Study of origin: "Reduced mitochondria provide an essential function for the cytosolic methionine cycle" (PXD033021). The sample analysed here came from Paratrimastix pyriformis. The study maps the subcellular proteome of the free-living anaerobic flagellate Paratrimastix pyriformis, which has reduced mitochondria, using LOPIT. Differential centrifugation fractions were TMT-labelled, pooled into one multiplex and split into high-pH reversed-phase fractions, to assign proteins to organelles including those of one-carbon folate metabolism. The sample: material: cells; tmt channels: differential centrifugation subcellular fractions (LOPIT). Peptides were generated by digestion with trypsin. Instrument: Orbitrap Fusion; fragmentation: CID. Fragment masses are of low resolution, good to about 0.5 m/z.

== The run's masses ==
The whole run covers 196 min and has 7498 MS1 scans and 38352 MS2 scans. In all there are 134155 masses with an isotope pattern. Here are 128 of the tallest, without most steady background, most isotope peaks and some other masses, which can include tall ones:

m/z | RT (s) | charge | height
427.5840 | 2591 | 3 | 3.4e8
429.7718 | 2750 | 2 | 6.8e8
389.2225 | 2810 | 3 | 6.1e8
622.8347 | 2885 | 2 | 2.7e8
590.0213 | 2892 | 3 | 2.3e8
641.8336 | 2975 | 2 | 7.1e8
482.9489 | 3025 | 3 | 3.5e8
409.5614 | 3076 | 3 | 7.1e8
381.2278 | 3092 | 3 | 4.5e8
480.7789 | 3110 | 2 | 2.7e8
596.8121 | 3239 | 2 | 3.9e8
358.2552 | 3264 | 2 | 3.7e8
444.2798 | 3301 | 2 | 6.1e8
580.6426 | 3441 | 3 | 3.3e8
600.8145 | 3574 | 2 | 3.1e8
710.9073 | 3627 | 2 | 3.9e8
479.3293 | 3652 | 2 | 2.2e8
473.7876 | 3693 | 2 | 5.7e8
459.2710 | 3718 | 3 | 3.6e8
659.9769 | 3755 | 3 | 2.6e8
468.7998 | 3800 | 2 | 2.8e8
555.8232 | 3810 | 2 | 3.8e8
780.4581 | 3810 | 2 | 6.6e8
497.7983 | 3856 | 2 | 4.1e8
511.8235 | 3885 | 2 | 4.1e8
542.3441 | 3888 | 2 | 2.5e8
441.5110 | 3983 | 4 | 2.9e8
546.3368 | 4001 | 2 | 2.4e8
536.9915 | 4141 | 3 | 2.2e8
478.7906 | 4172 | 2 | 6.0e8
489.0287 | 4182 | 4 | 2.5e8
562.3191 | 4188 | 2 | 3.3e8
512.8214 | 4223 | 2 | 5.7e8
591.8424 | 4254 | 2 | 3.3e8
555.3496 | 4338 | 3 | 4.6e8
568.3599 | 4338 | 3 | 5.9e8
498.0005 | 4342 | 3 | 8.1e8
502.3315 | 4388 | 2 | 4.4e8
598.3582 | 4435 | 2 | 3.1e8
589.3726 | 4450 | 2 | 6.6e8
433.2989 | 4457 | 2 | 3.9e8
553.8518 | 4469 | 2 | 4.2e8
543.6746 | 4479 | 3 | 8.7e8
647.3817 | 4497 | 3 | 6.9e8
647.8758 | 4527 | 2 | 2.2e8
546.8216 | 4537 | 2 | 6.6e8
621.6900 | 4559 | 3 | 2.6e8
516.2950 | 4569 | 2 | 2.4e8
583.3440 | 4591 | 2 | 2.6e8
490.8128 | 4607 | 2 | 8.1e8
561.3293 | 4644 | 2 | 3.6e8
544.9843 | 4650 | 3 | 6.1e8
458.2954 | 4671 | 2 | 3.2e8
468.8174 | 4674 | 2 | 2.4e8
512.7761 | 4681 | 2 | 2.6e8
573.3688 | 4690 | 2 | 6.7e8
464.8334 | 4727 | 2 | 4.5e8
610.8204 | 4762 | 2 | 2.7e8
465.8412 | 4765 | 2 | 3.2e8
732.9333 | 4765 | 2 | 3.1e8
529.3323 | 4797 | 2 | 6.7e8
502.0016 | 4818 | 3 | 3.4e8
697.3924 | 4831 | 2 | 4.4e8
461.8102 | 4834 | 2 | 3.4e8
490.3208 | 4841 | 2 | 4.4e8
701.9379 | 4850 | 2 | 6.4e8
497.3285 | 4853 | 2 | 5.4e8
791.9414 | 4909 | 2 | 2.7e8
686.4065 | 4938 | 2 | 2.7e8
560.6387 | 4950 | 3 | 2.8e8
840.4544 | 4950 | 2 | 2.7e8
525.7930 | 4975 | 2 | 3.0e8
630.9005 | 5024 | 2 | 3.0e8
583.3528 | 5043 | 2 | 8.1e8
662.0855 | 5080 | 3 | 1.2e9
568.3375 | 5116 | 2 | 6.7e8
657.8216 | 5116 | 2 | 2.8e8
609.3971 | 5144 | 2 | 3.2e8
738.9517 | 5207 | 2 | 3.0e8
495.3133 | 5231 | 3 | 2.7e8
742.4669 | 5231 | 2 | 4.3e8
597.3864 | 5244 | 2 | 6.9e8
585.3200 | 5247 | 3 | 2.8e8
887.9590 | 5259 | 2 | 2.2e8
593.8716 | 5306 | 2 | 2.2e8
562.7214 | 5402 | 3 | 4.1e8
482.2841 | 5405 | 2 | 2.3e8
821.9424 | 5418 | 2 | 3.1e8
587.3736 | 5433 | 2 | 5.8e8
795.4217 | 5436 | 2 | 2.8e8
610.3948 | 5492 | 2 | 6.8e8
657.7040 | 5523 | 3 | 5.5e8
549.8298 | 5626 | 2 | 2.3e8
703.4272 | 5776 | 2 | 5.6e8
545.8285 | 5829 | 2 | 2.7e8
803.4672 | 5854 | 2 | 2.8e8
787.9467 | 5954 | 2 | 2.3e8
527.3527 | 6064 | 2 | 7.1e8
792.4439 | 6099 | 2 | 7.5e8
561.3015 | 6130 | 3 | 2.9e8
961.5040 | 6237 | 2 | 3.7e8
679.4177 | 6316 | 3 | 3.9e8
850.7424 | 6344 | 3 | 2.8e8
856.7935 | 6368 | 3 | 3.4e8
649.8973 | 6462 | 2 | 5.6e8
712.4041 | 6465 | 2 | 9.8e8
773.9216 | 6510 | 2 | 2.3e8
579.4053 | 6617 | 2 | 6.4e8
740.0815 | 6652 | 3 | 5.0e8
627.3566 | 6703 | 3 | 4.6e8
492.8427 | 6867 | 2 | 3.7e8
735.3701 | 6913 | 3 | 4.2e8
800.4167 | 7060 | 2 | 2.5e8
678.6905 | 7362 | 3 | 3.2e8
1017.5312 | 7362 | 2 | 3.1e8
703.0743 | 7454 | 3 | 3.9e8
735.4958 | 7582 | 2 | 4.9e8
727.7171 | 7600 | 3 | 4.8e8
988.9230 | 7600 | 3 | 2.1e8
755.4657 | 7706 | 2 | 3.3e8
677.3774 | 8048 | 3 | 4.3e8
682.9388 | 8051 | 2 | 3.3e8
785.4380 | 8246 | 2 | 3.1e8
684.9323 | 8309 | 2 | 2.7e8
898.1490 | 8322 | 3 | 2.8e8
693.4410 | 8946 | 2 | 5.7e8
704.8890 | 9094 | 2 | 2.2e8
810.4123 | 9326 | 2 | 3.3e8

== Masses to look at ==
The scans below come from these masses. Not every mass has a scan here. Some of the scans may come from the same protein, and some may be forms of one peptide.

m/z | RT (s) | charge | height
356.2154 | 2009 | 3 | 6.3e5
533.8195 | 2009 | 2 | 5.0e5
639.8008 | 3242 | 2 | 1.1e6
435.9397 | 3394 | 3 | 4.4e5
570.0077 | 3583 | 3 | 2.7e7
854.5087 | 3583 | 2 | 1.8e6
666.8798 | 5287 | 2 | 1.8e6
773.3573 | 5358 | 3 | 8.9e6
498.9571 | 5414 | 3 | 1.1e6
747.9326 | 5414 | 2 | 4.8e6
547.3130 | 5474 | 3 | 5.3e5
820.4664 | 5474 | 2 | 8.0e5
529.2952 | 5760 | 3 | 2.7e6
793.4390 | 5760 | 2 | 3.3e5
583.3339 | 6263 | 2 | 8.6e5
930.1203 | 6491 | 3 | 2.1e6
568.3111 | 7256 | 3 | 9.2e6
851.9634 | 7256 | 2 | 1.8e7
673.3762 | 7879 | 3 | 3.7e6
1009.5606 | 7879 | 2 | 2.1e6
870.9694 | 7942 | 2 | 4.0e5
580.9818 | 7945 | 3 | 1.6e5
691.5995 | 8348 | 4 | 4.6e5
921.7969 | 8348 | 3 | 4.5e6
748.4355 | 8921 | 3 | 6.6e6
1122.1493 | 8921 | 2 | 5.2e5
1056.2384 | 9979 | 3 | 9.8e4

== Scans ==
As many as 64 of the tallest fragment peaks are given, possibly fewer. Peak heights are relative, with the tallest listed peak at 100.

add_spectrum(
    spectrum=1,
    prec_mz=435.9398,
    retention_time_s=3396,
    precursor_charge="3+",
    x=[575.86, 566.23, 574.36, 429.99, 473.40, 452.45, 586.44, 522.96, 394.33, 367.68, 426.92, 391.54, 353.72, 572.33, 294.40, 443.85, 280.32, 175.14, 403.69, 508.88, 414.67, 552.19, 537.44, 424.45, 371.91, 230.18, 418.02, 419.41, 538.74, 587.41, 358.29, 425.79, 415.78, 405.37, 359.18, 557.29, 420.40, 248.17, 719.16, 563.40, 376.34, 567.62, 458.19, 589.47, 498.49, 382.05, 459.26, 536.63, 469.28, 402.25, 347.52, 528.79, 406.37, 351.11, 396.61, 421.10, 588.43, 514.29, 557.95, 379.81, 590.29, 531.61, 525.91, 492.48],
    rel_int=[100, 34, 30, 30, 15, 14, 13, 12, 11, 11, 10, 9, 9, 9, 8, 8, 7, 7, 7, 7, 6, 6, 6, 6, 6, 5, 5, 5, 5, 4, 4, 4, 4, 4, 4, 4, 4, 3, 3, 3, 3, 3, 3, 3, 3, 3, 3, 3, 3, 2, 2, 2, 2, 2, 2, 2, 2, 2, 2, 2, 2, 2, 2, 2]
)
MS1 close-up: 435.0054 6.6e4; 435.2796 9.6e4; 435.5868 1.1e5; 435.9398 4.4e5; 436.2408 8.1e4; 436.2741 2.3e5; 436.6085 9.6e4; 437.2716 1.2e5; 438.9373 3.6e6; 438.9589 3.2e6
Proposed sequence: (+229.16)-K(+229.16)FPNVSR - 90%
Assignments:
175.14	y1
294.40	b1++
367.68	b2++
429.99	precursor-H2O+++
473.40	b4++
522.96	b5++
566.23	b6++
572.33	y5

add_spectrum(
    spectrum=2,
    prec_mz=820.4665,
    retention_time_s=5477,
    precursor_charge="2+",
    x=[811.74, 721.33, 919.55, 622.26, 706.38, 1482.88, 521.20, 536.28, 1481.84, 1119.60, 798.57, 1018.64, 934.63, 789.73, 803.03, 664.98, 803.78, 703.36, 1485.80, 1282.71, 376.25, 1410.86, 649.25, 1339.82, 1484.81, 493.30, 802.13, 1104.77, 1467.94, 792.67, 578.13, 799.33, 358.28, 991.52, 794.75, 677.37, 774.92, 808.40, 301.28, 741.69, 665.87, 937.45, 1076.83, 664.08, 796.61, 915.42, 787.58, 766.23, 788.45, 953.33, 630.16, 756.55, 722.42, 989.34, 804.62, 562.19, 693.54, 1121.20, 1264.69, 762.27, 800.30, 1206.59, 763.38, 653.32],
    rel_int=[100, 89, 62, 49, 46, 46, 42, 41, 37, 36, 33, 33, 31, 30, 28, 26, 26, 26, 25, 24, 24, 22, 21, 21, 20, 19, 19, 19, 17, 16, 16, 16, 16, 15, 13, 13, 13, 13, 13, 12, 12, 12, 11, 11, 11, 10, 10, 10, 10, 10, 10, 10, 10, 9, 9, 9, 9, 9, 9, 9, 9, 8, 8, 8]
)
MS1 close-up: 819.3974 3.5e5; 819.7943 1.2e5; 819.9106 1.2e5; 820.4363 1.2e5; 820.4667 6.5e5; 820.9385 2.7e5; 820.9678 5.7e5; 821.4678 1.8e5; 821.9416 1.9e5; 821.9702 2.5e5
Proposed sequence: (+229.16)-AGYTVVNGLC(+57.02)K(+229.16) - 99%
Assignments:
301.28	b1
358.28	b2 or y1-H2O
376.25	y1
493.30	a3
521.20	b3
536.28	y2
622.26	b4
649.25	y3
703.36	b5-H2O
706.38	y4
721.33	b5
722.42	b5 isotope
811.74	precursor-H2O++
919.55	y6
934.63	b7
991.52	b8
1018.64	y7
1104.77	b9
1119.60	y8
1264.69	b10
1282.71	y9
1339.82	y10

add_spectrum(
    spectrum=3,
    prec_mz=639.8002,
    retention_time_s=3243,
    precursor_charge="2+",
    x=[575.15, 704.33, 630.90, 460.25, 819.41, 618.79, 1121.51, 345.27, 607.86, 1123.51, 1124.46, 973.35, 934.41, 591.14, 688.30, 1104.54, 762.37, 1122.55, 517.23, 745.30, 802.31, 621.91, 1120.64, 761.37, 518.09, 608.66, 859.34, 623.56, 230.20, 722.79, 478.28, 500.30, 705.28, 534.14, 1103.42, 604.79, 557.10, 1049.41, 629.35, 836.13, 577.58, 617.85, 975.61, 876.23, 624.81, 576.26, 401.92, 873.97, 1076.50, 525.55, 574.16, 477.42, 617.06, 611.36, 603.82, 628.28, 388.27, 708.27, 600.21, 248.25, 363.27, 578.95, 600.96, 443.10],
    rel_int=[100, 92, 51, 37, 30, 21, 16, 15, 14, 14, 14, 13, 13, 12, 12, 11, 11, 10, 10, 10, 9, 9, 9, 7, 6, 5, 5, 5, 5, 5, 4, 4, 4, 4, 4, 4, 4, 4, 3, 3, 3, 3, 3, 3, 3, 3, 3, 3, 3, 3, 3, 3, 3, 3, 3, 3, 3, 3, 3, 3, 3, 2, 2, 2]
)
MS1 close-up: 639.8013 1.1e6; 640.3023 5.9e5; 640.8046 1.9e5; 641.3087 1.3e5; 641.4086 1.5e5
Proposed sequence: (+229.16)-DDDLGGGNMR - 99%
Assignments:
345.27	b1
460.25	b2
517.23	y5-NH3
534.14	y5
557.10	b3-H2O
574.16	y6-NH3
575.15	b3
576.26	b3 isotope
591.14	y6
630.90	precursor-H2O++
688.30	b4
704.33	y7
705.28	y7 isotope
745.30	b5
802.31	b6
819.41	y8
859.34	b7
934.41	y9
973.35	b8
1076.50	a9
1104.54	b9

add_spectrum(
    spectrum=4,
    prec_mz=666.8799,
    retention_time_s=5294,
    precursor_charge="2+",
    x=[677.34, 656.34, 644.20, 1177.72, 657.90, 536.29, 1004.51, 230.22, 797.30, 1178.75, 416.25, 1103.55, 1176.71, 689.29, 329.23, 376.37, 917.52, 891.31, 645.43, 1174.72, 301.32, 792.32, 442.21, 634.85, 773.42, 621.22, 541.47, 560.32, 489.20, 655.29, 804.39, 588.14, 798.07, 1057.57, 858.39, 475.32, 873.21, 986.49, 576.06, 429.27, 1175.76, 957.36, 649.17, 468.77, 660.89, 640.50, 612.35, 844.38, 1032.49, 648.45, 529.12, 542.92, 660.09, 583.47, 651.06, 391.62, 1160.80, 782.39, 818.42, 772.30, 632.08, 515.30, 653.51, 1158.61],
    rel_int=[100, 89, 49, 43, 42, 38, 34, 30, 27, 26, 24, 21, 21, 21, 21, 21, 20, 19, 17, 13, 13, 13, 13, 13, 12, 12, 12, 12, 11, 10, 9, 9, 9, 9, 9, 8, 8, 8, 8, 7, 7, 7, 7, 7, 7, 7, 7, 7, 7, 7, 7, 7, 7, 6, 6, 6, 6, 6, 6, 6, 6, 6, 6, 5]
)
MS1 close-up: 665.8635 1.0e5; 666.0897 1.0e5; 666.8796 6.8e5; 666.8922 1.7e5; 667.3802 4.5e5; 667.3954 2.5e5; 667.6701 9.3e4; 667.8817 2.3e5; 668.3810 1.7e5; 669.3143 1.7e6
Proposed sequence: (+229.16)-VLVDGC(+57.02)LATR - 99%
Assignments:
301.32	a1
329.23	b1
442.21	b2 or y4-H2O
541.47	b3
656.34	b4
657.90	precursor-H2O++
677.34	y6
792.32	y7
891.31	y8
1004.51	y9
1057.57	b8
1158.61	b9

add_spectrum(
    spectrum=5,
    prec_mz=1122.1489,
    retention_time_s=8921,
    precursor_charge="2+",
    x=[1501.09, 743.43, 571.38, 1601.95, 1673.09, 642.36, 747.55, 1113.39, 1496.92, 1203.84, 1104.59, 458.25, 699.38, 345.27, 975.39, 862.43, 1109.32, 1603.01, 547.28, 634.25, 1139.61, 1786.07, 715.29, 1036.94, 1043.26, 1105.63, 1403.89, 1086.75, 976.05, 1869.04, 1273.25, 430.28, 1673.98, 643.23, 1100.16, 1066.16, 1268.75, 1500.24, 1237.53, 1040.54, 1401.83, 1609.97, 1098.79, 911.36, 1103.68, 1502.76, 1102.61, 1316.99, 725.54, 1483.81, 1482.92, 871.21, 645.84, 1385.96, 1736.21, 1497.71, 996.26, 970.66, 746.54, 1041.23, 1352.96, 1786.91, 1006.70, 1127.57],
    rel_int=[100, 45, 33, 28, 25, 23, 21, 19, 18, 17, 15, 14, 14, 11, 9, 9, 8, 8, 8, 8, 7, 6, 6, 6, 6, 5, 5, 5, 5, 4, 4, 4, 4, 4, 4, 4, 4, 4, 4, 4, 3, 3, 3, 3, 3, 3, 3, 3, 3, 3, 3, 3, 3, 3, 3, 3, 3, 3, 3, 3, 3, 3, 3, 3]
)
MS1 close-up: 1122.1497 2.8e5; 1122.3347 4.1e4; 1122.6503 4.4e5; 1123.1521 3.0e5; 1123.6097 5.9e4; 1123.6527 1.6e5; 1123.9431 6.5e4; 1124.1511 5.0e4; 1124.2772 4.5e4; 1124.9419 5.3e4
Proposed sequence: (+229.16)-DILATPSLVELDLSGNK(+229.16) - 99%
Assignments:
345.27	b1
430.28	a2
458.25	b2
547.28	y3
571.38	b3
634.25	y4
642.36	b4
643.23	b4 isotope
725.54	b5-H2O
743.43	b5
747.55	y5
862.43	y6
975.39	y7
1040.54	b8
1086.75	y8-H2O
1104.59	y8
1105.63	y8 isotope
1113.39	precursor-H2O++
1139.61	b9
1203.84	y9
1268.75	b10
1385.96	y11-H2O
1403.89	y11
1482.92	y12-H2O
1483.81	y12-NH3
1496.92	b12
1501.09	y12
1601.95	y13
1603.01	y13 isotope
1609.97	b13
1673.09	y14
1673.98	y14 isotope
1786.07	y15
1786.91	y15 isotope

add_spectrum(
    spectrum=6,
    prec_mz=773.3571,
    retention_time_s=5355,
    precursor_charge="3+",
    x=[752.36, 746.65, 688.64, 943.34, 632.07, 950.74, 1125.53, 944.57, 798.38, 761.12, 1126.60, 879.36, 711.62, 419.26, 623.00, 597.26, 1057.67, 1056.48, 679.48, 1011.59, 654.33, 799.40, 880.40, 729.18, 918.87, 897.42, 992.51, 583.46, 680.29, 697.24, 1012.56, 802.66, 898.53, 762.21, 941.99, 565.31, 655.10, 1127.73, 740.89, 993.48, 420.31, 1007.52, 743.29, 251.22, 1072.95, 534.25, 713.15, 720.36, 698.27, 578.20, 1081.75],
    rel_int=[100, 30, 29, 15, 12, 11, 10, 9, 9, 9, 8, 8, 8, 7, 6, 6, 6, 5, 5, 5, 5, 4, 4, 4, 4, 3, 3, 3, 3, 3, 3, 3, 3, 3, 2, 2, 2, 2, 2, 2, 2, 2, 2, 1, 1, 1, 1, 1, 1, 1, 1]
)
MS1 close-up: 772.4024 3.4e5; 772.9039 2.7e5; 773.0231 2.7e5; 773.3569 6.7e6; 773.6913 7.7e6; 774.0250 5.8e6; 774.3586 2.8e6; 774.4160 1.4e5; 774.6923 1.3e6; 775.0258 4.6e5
Proposed sequence: (+229.16)-M(+15.99)AYC(+57.02)GDLHNNVTYDLMR - 99%
Assignments:
419.26	y3
534.25	y4
597.26	b8++
632.07	y10++
654.33	b9++
688.64	y11++
697.24	y5
698.27	y5 isotope
761.12	b11++
798.38	y6
799.40	y6 isotope
879.36	y7-H2O
897.42	y7
943.34	b6
950.74	b14++
1011.59	y8
1012.56	y8 isotope
1056.48	b7
1125.53	y9
1126.60	y9 isotope

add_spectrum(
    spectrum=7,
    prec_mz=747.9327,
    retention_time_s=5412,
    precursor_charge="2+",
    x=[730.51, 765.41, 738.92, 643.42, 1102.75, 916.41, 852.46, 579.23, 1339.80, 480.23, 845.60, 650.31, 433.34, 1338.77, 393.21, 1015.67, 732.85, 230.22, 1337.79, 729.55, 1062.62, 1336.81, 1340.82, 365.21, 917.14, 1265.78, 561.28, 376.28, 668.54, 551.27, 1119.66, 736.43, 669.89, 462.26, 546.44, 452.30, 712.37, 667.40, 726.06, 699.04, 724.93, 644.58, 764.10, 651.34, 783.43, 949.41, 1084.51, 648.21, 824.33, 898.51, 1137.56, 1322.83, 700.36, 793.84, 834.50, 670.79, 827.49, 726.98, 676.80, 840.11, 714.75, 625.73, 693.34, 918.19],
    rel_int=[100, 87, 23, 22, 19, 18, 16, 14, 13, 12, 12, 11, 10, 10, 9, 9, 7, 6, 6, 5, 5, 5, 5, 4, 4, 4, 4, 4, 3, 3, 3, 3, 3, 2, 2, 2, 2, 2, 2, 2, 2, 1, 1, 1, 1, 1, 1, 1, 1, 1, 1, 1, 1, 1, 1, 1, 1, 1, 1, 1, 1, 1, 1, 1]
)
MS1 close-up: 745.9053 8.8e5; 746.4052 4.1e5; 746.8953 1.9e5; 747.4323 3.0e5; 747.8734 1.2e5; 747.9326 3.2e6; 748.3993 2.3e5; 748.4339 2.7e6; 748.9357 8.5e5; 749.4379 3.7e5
Proposed sequence: (+229.16)-YSVADSPLGK(+229.16) - 99%
Assignments:
365.21	a1
376.28	y1
393.21	b1
433.34	y2
452.30	a2
462.26	b2-H2O
480.23	b2
546.44	y3
551.27	a3
561.28	b3-H2O
579.23	b3
643.42	y4
644.58	y4 isotope
650.31	b4
651.34	b4 isotope
730.51	y5
738.92	precursor-H2O++
765.41	b5
845.60	y6
852.46	b6
916.41	y7
1015.67	y8
1062.62	b8
1102.75	y9
1119.66	b9

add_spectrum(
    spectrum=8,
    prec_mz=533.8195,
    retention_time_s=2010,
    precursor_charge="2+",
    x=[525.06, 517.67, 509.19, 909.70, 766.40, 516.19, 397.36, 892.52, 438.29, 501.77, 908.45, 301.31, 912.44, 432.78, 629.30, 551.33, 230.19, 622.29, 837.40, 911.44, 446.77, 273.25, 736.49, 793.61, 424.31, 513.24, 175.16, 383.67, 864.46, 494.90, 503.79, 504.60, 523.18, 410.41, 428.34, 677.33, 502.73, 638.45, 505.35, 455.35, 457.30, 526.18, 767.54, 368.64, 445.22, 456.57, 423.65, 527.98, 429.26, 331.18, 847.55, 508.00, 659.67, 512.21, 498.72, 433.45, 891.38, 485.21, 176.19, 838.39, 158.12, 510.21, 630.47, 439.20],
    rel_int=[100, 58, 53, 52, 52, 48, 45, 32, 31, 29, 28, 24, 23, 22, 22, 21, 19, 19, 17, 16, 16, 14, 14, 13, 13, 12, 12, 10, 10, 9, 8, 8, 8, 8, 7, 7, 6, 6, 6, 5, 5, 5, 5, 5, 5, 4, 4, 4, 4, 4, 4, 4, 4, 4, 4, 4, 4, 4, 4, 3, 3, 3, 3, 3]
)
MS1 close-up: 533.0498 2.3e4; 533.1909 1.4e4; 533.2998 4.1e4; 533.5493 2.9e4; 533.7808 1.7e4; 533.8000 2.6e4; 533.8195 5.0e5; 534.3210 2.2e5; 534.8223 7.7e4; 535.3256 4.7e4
Proposed sequence: (+229.16)-AHIANGVR - 99%
Assignments:
158.12	y1-NH3
175.16	y1
273.25	a1
301.31	b1
331.18	y3
383.67	y7++
397.36	b6++
410.41	a2
428.34	y4-NH3
438.29	b2
439.20	b2 isotope
445.22	y4
446.77	b7++
516.19	y5
525.06	precursor-H2O++
551.33	b3
622.29	b4
629.30	y6
630.47	y6 isotope
736.49	b5
766.40	y7
767.54	y7 isotope
793.61	b6
892.52	b7

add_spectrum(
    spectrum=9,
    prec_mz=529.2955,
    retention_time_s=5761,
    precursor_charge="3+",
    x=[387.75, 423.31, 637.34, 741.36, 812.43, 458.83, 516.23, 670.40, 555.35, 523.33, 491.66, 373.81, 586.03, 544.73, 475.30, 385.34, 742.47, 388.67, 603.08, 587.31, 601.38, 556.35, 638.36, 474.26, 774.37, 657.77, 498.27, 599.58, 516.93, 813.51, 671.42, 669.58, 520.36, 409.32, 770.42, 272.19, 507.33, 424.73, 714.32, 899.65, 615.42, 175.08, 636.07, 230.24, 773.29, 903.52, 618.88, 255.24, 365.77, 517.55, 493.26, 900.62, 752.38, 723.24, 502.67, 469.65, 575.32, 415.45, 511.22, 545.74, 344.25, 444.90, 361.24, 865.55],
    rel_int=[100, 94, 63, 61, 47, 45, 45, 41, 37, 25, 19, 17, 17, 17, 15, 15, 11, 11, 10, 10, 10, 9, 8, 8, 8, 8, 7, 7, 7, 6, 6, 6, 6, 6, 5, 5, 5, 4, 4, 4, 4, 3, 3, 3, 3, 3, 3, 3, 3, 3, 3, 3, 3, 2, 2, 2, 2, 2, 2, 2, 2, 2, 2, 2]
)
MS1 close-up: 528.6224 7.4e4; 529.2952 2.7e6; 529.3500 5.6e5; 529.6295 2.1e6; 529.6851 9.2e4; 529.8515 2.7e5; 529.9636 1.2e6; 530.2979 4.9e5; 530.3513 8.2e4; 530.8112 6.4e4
Proposed sequence: (+229.16)-MLYHAADGILPR - 99%
Assignments:
175.08	y1
272.19	y2
361.24	b1
385.34	y3
387.75	b4++
423.31	b5++
458.83	b6++
474.26	b2
475.30	y9++
498.27	y4
516.23	b7++
523.33	precursor-H2O+++
544.73	b8++
555.35	y5
556.35	y5 isotope
601.38	b9++
637.34	b3
638.36	b3 isotope
670.40	y6
671.42	y6 isotope
741.36	y7
742.47	y7 isotope
774.37	b4
812.43	y8
813.51	y8 isotope

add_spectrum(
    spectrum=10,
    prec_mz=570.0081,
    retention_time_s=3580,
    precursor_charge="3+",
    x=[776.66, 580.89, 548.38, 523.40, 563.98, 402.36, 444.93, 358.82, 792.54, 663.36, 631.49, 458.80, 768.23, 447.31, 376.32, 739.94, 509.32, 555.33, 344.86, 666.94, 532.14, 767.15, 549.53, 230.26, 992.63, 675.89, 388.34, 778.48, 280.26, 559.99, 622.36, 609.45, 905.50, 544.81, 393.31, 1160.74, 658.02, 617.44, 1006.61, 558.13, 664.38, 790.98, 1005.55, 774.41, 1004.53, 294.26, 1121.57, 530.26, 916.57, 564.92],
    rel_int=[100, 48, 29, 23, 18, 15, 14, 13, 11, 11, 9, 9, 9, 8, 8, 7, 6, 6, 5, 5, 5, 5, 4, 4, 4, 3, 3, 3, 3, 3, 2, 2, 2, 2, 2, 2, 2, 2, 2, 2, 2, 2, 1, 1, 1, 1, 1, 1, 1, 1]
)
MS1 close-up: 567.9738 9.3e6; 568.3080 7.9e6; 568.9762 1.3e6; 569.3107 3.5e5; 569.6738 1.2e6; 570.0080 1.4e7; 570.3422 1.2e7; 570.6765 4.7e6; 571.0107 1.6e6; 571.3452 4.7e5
Proposed sequence: (+229.16)-K(+229.16)ESIEDTAK(+229.16) - 99%
Assignments:
358.82	b2++
376.32	y1
402.36	b3++
447.31	y2
458.80	b4++
523.40	b5++
548.38	y3
549.53	y3 isotope
563.98	precursor-H2O+++
580.89	b6++
622.36	b7-H2O++
631.49	b7++
663.36	y4
664.38	y4 isotope
666.94	b8++
792.54	y5
905.50	y6
916.57	b4
992.63	y7
1121.57	y8
1160.74	b6

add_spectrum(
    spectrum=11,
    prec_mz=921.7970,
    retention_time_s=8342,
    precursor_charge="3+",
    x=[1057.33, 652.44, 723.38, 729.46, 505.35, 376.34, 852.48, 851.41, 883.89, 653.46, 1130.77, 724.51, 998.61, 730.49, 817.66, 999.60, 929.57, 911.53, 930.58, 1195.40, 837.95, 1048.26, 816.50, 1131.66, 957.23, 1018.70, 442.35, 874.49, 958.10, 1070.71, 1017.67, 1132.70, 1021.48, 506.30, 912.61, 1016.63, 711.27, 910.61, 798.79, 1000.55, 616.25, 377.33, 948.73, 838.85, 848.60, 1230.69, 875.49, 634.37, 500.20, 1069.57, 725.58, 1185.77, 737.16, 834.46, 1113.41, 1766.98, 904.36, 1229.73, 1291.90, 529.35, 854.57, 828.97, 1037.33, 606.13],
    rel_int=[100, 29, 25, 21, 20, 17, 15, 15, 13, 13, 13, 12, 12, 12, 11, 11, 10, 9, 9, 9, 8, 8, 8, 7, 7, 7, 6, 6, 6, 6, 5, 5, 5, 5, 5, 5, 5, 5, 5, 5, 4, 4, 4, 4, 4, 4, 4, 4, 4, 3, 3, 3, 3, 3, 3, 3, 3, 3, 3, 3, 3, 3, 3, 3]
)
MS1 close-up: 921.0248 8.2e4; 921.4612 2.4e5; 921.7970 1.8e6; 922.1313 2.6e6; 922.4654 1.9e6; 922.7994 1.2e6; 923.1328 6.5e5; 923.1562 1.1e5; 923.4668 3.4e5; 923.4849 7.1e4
Proposed sequence: (+229.16)-VISSISLSDC(+57.02)QDC(+57.02)AFQAFEK(+229.16) - 99%
Assignments:
376.34	y1
377.33	y1 isotope
442.35	b2
505.35	y2
506.30	y2 isotope
529.35	b3
616.25	b4
634.37	y3-H2O
652.44	y3
653.46	y3 isotope
723.38	y4
724.51	y4 isotope
729.46	b5
730.49	b5 isotope
816.50	b6
834.46	y5-NH3
851.41	y5
883.89	b14++
911.53	b7-H2O
912.61	b7-H2O isotope
929.57	b7
998.61	y6
1016.63	b8
1069.57	y7
1131.66	b9
1132.70	b9 isotope
1229.73	y8

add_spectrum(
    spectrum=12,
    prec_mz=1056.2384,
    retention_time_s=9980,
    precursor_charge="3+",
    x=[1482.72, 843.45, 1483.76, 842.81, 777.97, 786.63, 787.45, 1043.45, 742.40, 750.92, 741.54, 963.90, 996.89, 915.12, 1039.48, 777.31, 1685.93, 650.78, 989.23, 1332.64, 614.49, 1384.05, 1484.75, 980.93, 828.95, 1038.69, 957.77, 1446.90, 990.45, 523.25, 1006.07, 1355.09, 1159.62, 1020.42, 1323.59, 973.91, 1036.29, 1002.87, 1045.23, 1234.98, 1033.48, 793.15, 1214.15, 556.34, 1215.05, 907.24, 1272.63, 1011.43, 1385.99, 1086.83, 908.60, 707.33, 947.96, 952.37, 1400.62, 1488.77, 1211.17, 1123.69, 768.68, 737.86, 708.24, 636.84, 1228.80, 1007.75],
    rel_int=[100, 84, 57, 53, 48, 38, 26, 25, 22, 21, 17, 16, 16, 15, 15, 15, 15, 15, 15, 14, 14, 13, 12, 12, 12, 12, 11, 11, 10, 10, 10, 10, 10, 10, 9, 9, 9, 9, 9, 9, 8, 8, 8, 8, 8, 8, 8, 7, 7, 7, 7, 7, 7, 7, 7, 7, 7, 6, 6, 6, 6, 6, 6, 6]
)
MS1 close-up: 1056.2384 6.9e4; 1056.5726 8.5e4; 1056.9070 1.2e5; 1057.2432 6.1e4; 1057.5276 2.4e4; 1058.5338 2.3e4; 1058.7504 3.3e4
Proposed sequence: (+229.16)-K(+229.16)TVQELAANSAIPIINALDDFAHPC(+57.02) - 99%
Assignments:
523.25	y9++ or b5++
636.84	y11++
707.33	b9++
750.92	b10++
786.63	b11++
843.45	b12++
947.96	b14++
1045.23	y9
1159.62	y10
1211.17	b19++
1228.80	b7
1272.63	y11
1482.72	y13
1483.76	y13 isotope

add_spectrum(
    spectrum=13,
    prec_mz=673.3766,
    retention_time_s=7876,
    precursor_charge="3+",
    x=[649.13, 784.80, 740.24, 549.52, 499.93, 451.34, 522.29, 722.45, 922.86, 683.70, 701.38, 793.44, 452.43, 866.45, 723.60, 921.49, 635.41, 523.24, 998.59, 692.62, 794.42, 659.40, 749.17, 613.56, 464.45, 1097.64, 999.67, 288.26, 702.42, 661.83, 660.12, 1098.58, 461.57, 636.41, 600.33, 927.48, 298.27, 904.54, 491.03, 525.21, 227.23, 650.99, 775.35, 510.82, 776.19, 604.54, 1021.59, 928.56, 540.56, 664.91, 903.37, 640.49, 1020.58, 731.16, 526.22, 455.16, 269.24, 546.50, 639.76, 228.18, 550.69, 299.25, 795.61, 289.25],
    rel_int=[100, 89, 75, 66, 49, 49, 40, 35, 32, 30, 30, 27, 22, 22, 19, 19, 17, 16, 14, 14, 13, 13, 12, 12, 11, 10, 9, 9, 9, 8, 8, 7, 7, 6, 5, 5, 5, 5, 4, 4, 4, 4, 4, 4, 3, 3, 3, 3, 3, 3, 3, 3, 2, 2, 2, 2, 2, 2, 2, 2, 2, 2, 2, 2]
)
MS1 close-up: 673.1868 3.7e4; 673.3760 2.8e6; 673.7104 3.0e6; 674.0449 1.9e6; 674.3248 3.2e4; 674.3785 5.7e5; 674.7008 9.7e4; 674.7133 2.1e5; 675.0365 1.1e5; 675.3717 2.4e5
Proposed sequence: (+229.16)-IEGATPEAVQASLAYLR - 99%
Assignments:
288.26	y2
451.34	y3
464.45	b7++
499.93	b8++
510.82	y9++
522.29	y4
523.24	y4 isotope
549.52	b9++
600.33	b4
613.56	b10++
635.41	y5
636.41	y5 isotope
649.13	b11++
659.40	y12++
683.70	b12-H2O++
692.62	b12++
701.38	b5
702.42	b5 isotope
722.45	y6
723.60	y6 isotope
740.24	b13-H2O++
749.17	b13++
784.80	b14++
793.44	y7
794.42	y7 isotope
866.45	b15++
904.54	y8-NH3
921.49	y8
922.86	b16++
927.48	b7
928.56	b7 isotope
998.59	b8
999.67	b8 isotope
1020.58	y9
1097.64	b9
1098.58	b9 isotope

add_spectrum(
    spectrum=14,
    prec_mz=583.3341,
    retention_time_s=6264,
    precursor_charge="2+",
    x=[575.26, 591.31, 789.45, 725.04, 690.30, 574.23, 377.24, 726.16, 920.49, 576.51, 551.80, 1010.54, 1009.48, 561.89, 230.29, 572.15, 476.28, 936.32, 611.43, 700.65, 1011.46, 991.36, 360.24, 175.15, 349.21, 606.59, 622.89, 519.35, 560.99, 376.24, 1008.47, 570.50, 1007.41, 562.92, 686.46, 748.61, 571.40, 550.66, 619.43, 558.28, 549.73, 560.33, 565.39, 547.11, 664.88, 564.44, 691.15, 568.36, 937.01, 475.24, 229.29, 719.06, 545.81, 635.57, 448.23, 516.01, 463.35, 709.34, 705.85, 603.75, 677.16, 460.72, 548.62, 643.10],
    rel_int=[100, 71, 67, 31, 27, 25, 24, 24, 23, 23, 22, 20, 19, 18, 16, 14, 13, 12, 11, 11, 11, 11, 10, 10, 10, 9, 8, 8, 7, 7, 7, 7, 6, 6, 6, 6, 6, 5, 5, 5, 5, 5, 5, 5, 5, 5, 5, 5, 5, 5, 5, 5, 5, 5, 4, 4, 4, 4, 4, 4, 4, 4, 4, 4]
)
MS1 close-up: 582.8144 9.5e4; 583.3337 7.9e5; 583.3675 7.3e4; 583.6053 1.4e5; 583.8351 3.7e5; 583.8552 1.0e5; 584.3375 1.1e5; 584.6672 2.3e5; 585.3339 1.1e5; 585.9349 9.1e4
Proposed sequence: (+229.16)-FVDVVMAR - 99%
Assignments:
175.15	y1
349.21	a1
360.24	y3-NH3
377.24	b1 or y3
448.23	a2
476.28	y4 or b2
558.28	y5-NH3
574.23	precursor-H2O++
575.26	y5
591.31	b3
690.30	y6
691.15	y6 isotope
789.45	y7
920.49	b6

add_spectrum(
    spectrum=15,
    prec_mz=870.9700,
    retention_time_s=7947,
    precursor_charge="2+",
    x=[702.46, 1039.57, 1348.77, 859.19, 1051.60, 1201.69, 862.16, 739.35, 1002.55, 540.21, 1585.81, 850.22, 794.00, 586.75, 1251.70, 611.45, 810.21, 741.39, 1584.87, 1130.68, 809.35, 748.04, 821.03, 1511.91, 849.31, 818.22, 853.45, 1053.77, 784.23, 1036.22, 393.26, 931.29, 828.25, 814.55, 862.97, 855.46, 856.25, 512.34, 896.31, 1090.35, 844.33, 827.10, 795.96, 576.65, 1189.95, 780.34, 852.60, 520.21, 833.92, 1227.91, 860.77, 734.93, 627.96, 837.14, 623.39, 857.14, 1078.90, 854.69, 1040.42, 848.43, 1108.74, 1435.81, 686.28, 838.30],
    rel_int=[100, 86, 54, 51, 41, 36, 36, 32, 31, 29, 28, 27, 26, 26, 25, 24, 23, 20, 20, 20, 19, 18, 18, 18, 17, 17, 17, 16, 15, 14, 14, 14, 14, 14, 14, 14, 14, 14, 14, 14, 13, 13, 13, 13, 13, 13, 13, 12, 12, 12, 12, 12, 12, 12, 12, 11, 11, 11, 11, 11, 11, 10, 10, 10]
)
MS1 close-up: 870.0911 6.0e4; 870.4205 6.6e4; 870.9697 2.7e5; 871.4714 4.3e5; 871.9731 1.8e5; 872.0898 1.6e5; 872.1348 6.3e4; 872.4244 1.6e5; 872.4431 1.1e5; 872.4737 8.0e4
Proposed sequence: (+229.16)-YFAQANDLVAIMR - 99%
Assignments:
393.26	b1
512.34	a2
540.21	b2
611.45	b3
702.46	y6
739.35	b4
862.16	precursor-H2O++
1002.55	y9
1039.57	b7
1040.42	b7 isotope
1130.68	y10
1201.69	y11
1251.70	b9
1348.77	y12
1435.81	b11

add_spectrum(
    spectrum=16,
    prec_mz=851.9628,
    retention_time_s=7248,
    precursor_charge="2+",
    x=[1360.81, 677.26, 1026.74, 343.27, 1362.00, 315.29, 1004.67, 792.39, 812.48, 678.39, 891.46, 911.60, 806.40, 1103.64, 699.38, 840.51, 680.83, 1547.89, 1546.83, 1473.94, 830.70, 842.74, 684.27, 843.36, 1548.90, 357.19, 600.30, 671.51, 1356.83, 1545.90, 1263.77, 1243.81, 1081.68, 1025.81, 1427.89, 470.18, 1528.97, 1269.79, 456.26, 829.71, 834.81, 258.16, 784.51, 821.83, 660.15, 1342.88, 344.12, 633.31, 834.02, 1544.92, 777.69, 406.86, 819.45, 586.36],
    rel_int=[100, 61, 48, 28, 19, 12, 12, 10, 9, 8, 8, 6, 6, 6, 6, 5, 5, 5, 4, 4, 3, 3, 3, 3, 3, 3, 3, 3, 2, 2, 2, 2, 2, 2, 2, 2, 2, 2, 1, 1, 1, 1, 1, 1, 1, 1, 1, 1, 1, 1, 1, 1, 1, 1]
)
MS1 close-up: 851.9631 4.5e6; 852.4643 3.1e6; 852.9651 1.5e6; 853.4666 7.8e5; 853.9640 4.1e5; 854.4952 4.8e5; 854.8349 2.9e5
Compared with scan 4, this peptide measures about 370.17 Da heavier. Recurring here: that scan's y6, y7, y8 and y9. Shifted by that mass: scan 4's b1 to 699.38 (b4 here), b3 to 911.60 (b6 here), b4 to 1026.74 (b7 here).
Proposed sequence: (+229.16)-LPC(+57.02)VLVDGC(+57.02)LATR - 99%
Assignments:
315.29	a1
343.27	b1
600.30	b3
671.51	a4
677.26	y6
678.39	y6 isotope
680.83	y12++
699.38	b4
792.39	y7
812.48	b5
891.46	y8
911.60	b6
1004.67	y9
1026.74	b7
1103.64	y10
1243.81	b9
1263.77	y11
1356.83	b10
1360.81	y12
1362.00	y12 isotope

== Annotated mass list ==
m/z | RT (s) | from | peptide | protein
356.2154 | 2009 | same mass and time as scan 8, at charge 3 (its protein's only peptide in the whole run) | (+229.16)-AHIANGVR | C3H1-type domain-containing protein (A0ABQ8UVP3) (rests on one peptide)
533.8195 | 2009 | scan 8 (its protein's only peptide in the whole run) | (+229.16)-AHIANGVR | C3H1-type domain-containing protein (A0ABQ8UVP3) (rests on one peptide)
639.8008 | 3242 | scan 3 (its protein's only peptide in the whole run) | (+229.16)-DDDLGGGNMR | MORN repeat-containing protein 3 (A0ABQ8UV72) (rests on one peptide)
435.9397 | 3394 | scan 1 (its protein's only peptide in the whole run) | (+229.16)-K(+229.16)FPNVSR | RNA polymerase (A0ABQ8UP68) (rests on one peptide)
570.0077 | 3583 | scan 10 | (+229.16)-K(+229.16)ESIEDTAK(+229.16) | ornithine carbamoyltransferase (A0ABQ8UXT3)
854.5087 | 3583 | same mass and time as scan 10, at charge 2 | (+229.16)-K(+229.16)ESIEDTAK(+229.16) | ornithine carbamoyltransferase (A0ABQ8UXT3)
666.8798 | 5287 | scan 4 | (+229.16)-VLVDGC(+57.02)LATR | Adenylyl cyclase-associated protein (A0ABQ8UH99)
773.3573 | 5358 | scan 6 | (+229.16)-M(+15.99)AYC(+57.02)GDLHNNVTYDLMR | ornithine carbamoyltransferase (A0ABQ8UXT3)
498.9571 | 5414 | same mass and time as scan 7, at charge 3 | (+229.16)-YSVADSPLGK(+229.16) | ornithine carbamoyltransferase (A0ABQ8UXT3)
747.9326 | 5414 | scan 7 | (+229.16)-YSVADSPLGK(+229.16) | ornithine carbamoyltransferase (A0ABQ8UXT3)
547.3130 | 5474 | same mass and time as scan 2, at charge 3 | (+229.16)-AGYTVVNGLC(+57.02)K(+229.16) | Leucine Rich Repeat protein (A0ABQ8U987)
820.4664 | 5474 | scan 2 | (+229.16)-AGYTVVNGLC(+57.02)K(+229.16) | Leucine Rich Repeat protein (A0ABQ8U987)
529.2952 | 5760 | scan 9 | (+229.16)-MLYHAADGILPR | N-acetyl-D-glucosamine kinase (A0ABQ8UPH5)
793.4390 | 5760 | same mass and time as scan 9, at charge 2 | (+229.16)-MLYHAADGILPR | N-acetyl-D-glucosamine kinase (A0ABQ8UPH5)
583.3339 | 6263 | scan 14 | (+229.16)-FVDVVMAR | ornithine carbamoyltransferase (A0ABQ8UXT3)
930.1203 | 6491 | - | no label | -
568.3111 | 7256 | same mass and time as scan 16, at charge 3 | (+229.16)-LPC(+57.02)VLVDGC(+57.02)LATR | Adenylyl cyclase-associated protein (A0ABQ8UH99)
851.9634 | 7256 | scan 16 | (+229.16)-LPC(+57.02)VLVDGC(+57.02)LATR | Adenylyl cyclase-associated protein (A0ABQ8UH99)
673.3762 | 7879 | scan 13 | (+229.16)-IEGATPEAVQASLAYLR | N-acetyl-D-glucosamine kinase (A0ABQ8UPH5)
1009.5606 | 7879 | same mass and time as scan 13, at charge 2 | (+229.16)-IEGATPEAVQASLAYLR | N-acetyl-D-glucosamine kinase (A0ABQ8UPH5)
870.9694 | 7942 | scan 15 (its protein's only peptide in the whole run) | (+229.16)-YFAQANDLVAIMR | Aminotransferase class V-fold PLP-dependent enzyme (A0ABQ8UNI3) (rests on one peptide)
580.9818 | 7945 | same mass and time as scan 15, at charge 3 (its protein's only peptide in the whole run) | (+229.16)-YFAQANDLVAIMR | Aminotransferase class V-fold PLP-dependent enzyme (A0ABQ8UNI3) (rests on one peptide)
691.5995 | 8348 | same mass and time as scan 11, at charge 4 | (+229.16)-VISSISLSDC(+57.02)QDC(+57.02)AFQAFEK(+229.16) | Adenylyl cyclase-associated protein (A0ABQ8UH99)
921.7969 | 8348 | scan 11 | (+229.16)-VISSISLSDC(+57.02)QDC(+57.02)AFQAFEK(+229.16) | Adenylyl cyclase-associated protein (A0ABQ8UH99)
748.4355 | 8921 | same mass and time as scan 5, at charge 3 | (+229.16)-DILATPSLVELDLSGNK(+229.16) | Leucine Rich Repeat protein (A0ABQ8U987)
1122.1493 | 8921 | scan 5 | (+229.16)-DILATPSLVELDLSGNK(+229.16) | Leucine Rich Repeat protein (A0ABQ8U987)
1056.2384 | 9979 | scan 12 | (+229.16)-K(+229.16)TVQELAANSAIPIINALDDFAHPC(+57.02) | ornithine carbamoyltransferase (A0ABQ8UXT3)

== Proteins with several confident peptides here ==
- Scans 2 and 5: 2 peptides of Leucine Rich Repeat protein (PAPYR_10877, A0ABQ8U987). These scans cover residues 156-172 and 260-270 of its 371 residues.
- Scans 4, 11 and 16: 3 peptides of Adenylyl cyclase-associated protein (PAPYR_7821, A0ABQ8UH99). These scans cover residues 48-80 of its 140 residues.
- Scans 6, 7, 10, 12 and 14: 5 peptides of ornithine carbamoyltransferase (PAPYR_1385, A0ABQ8UXT3). These scans cover residues 71-89, 94-101, 106-130 and 151-167 of its 313 residues.
- Scans 9 and 13: 2 peptides of N-acetyl-D-glucosamine kinase (PAPYR_3371, A0ABQ8UPH5). These scans cover residues 174-202 of its 370 residues.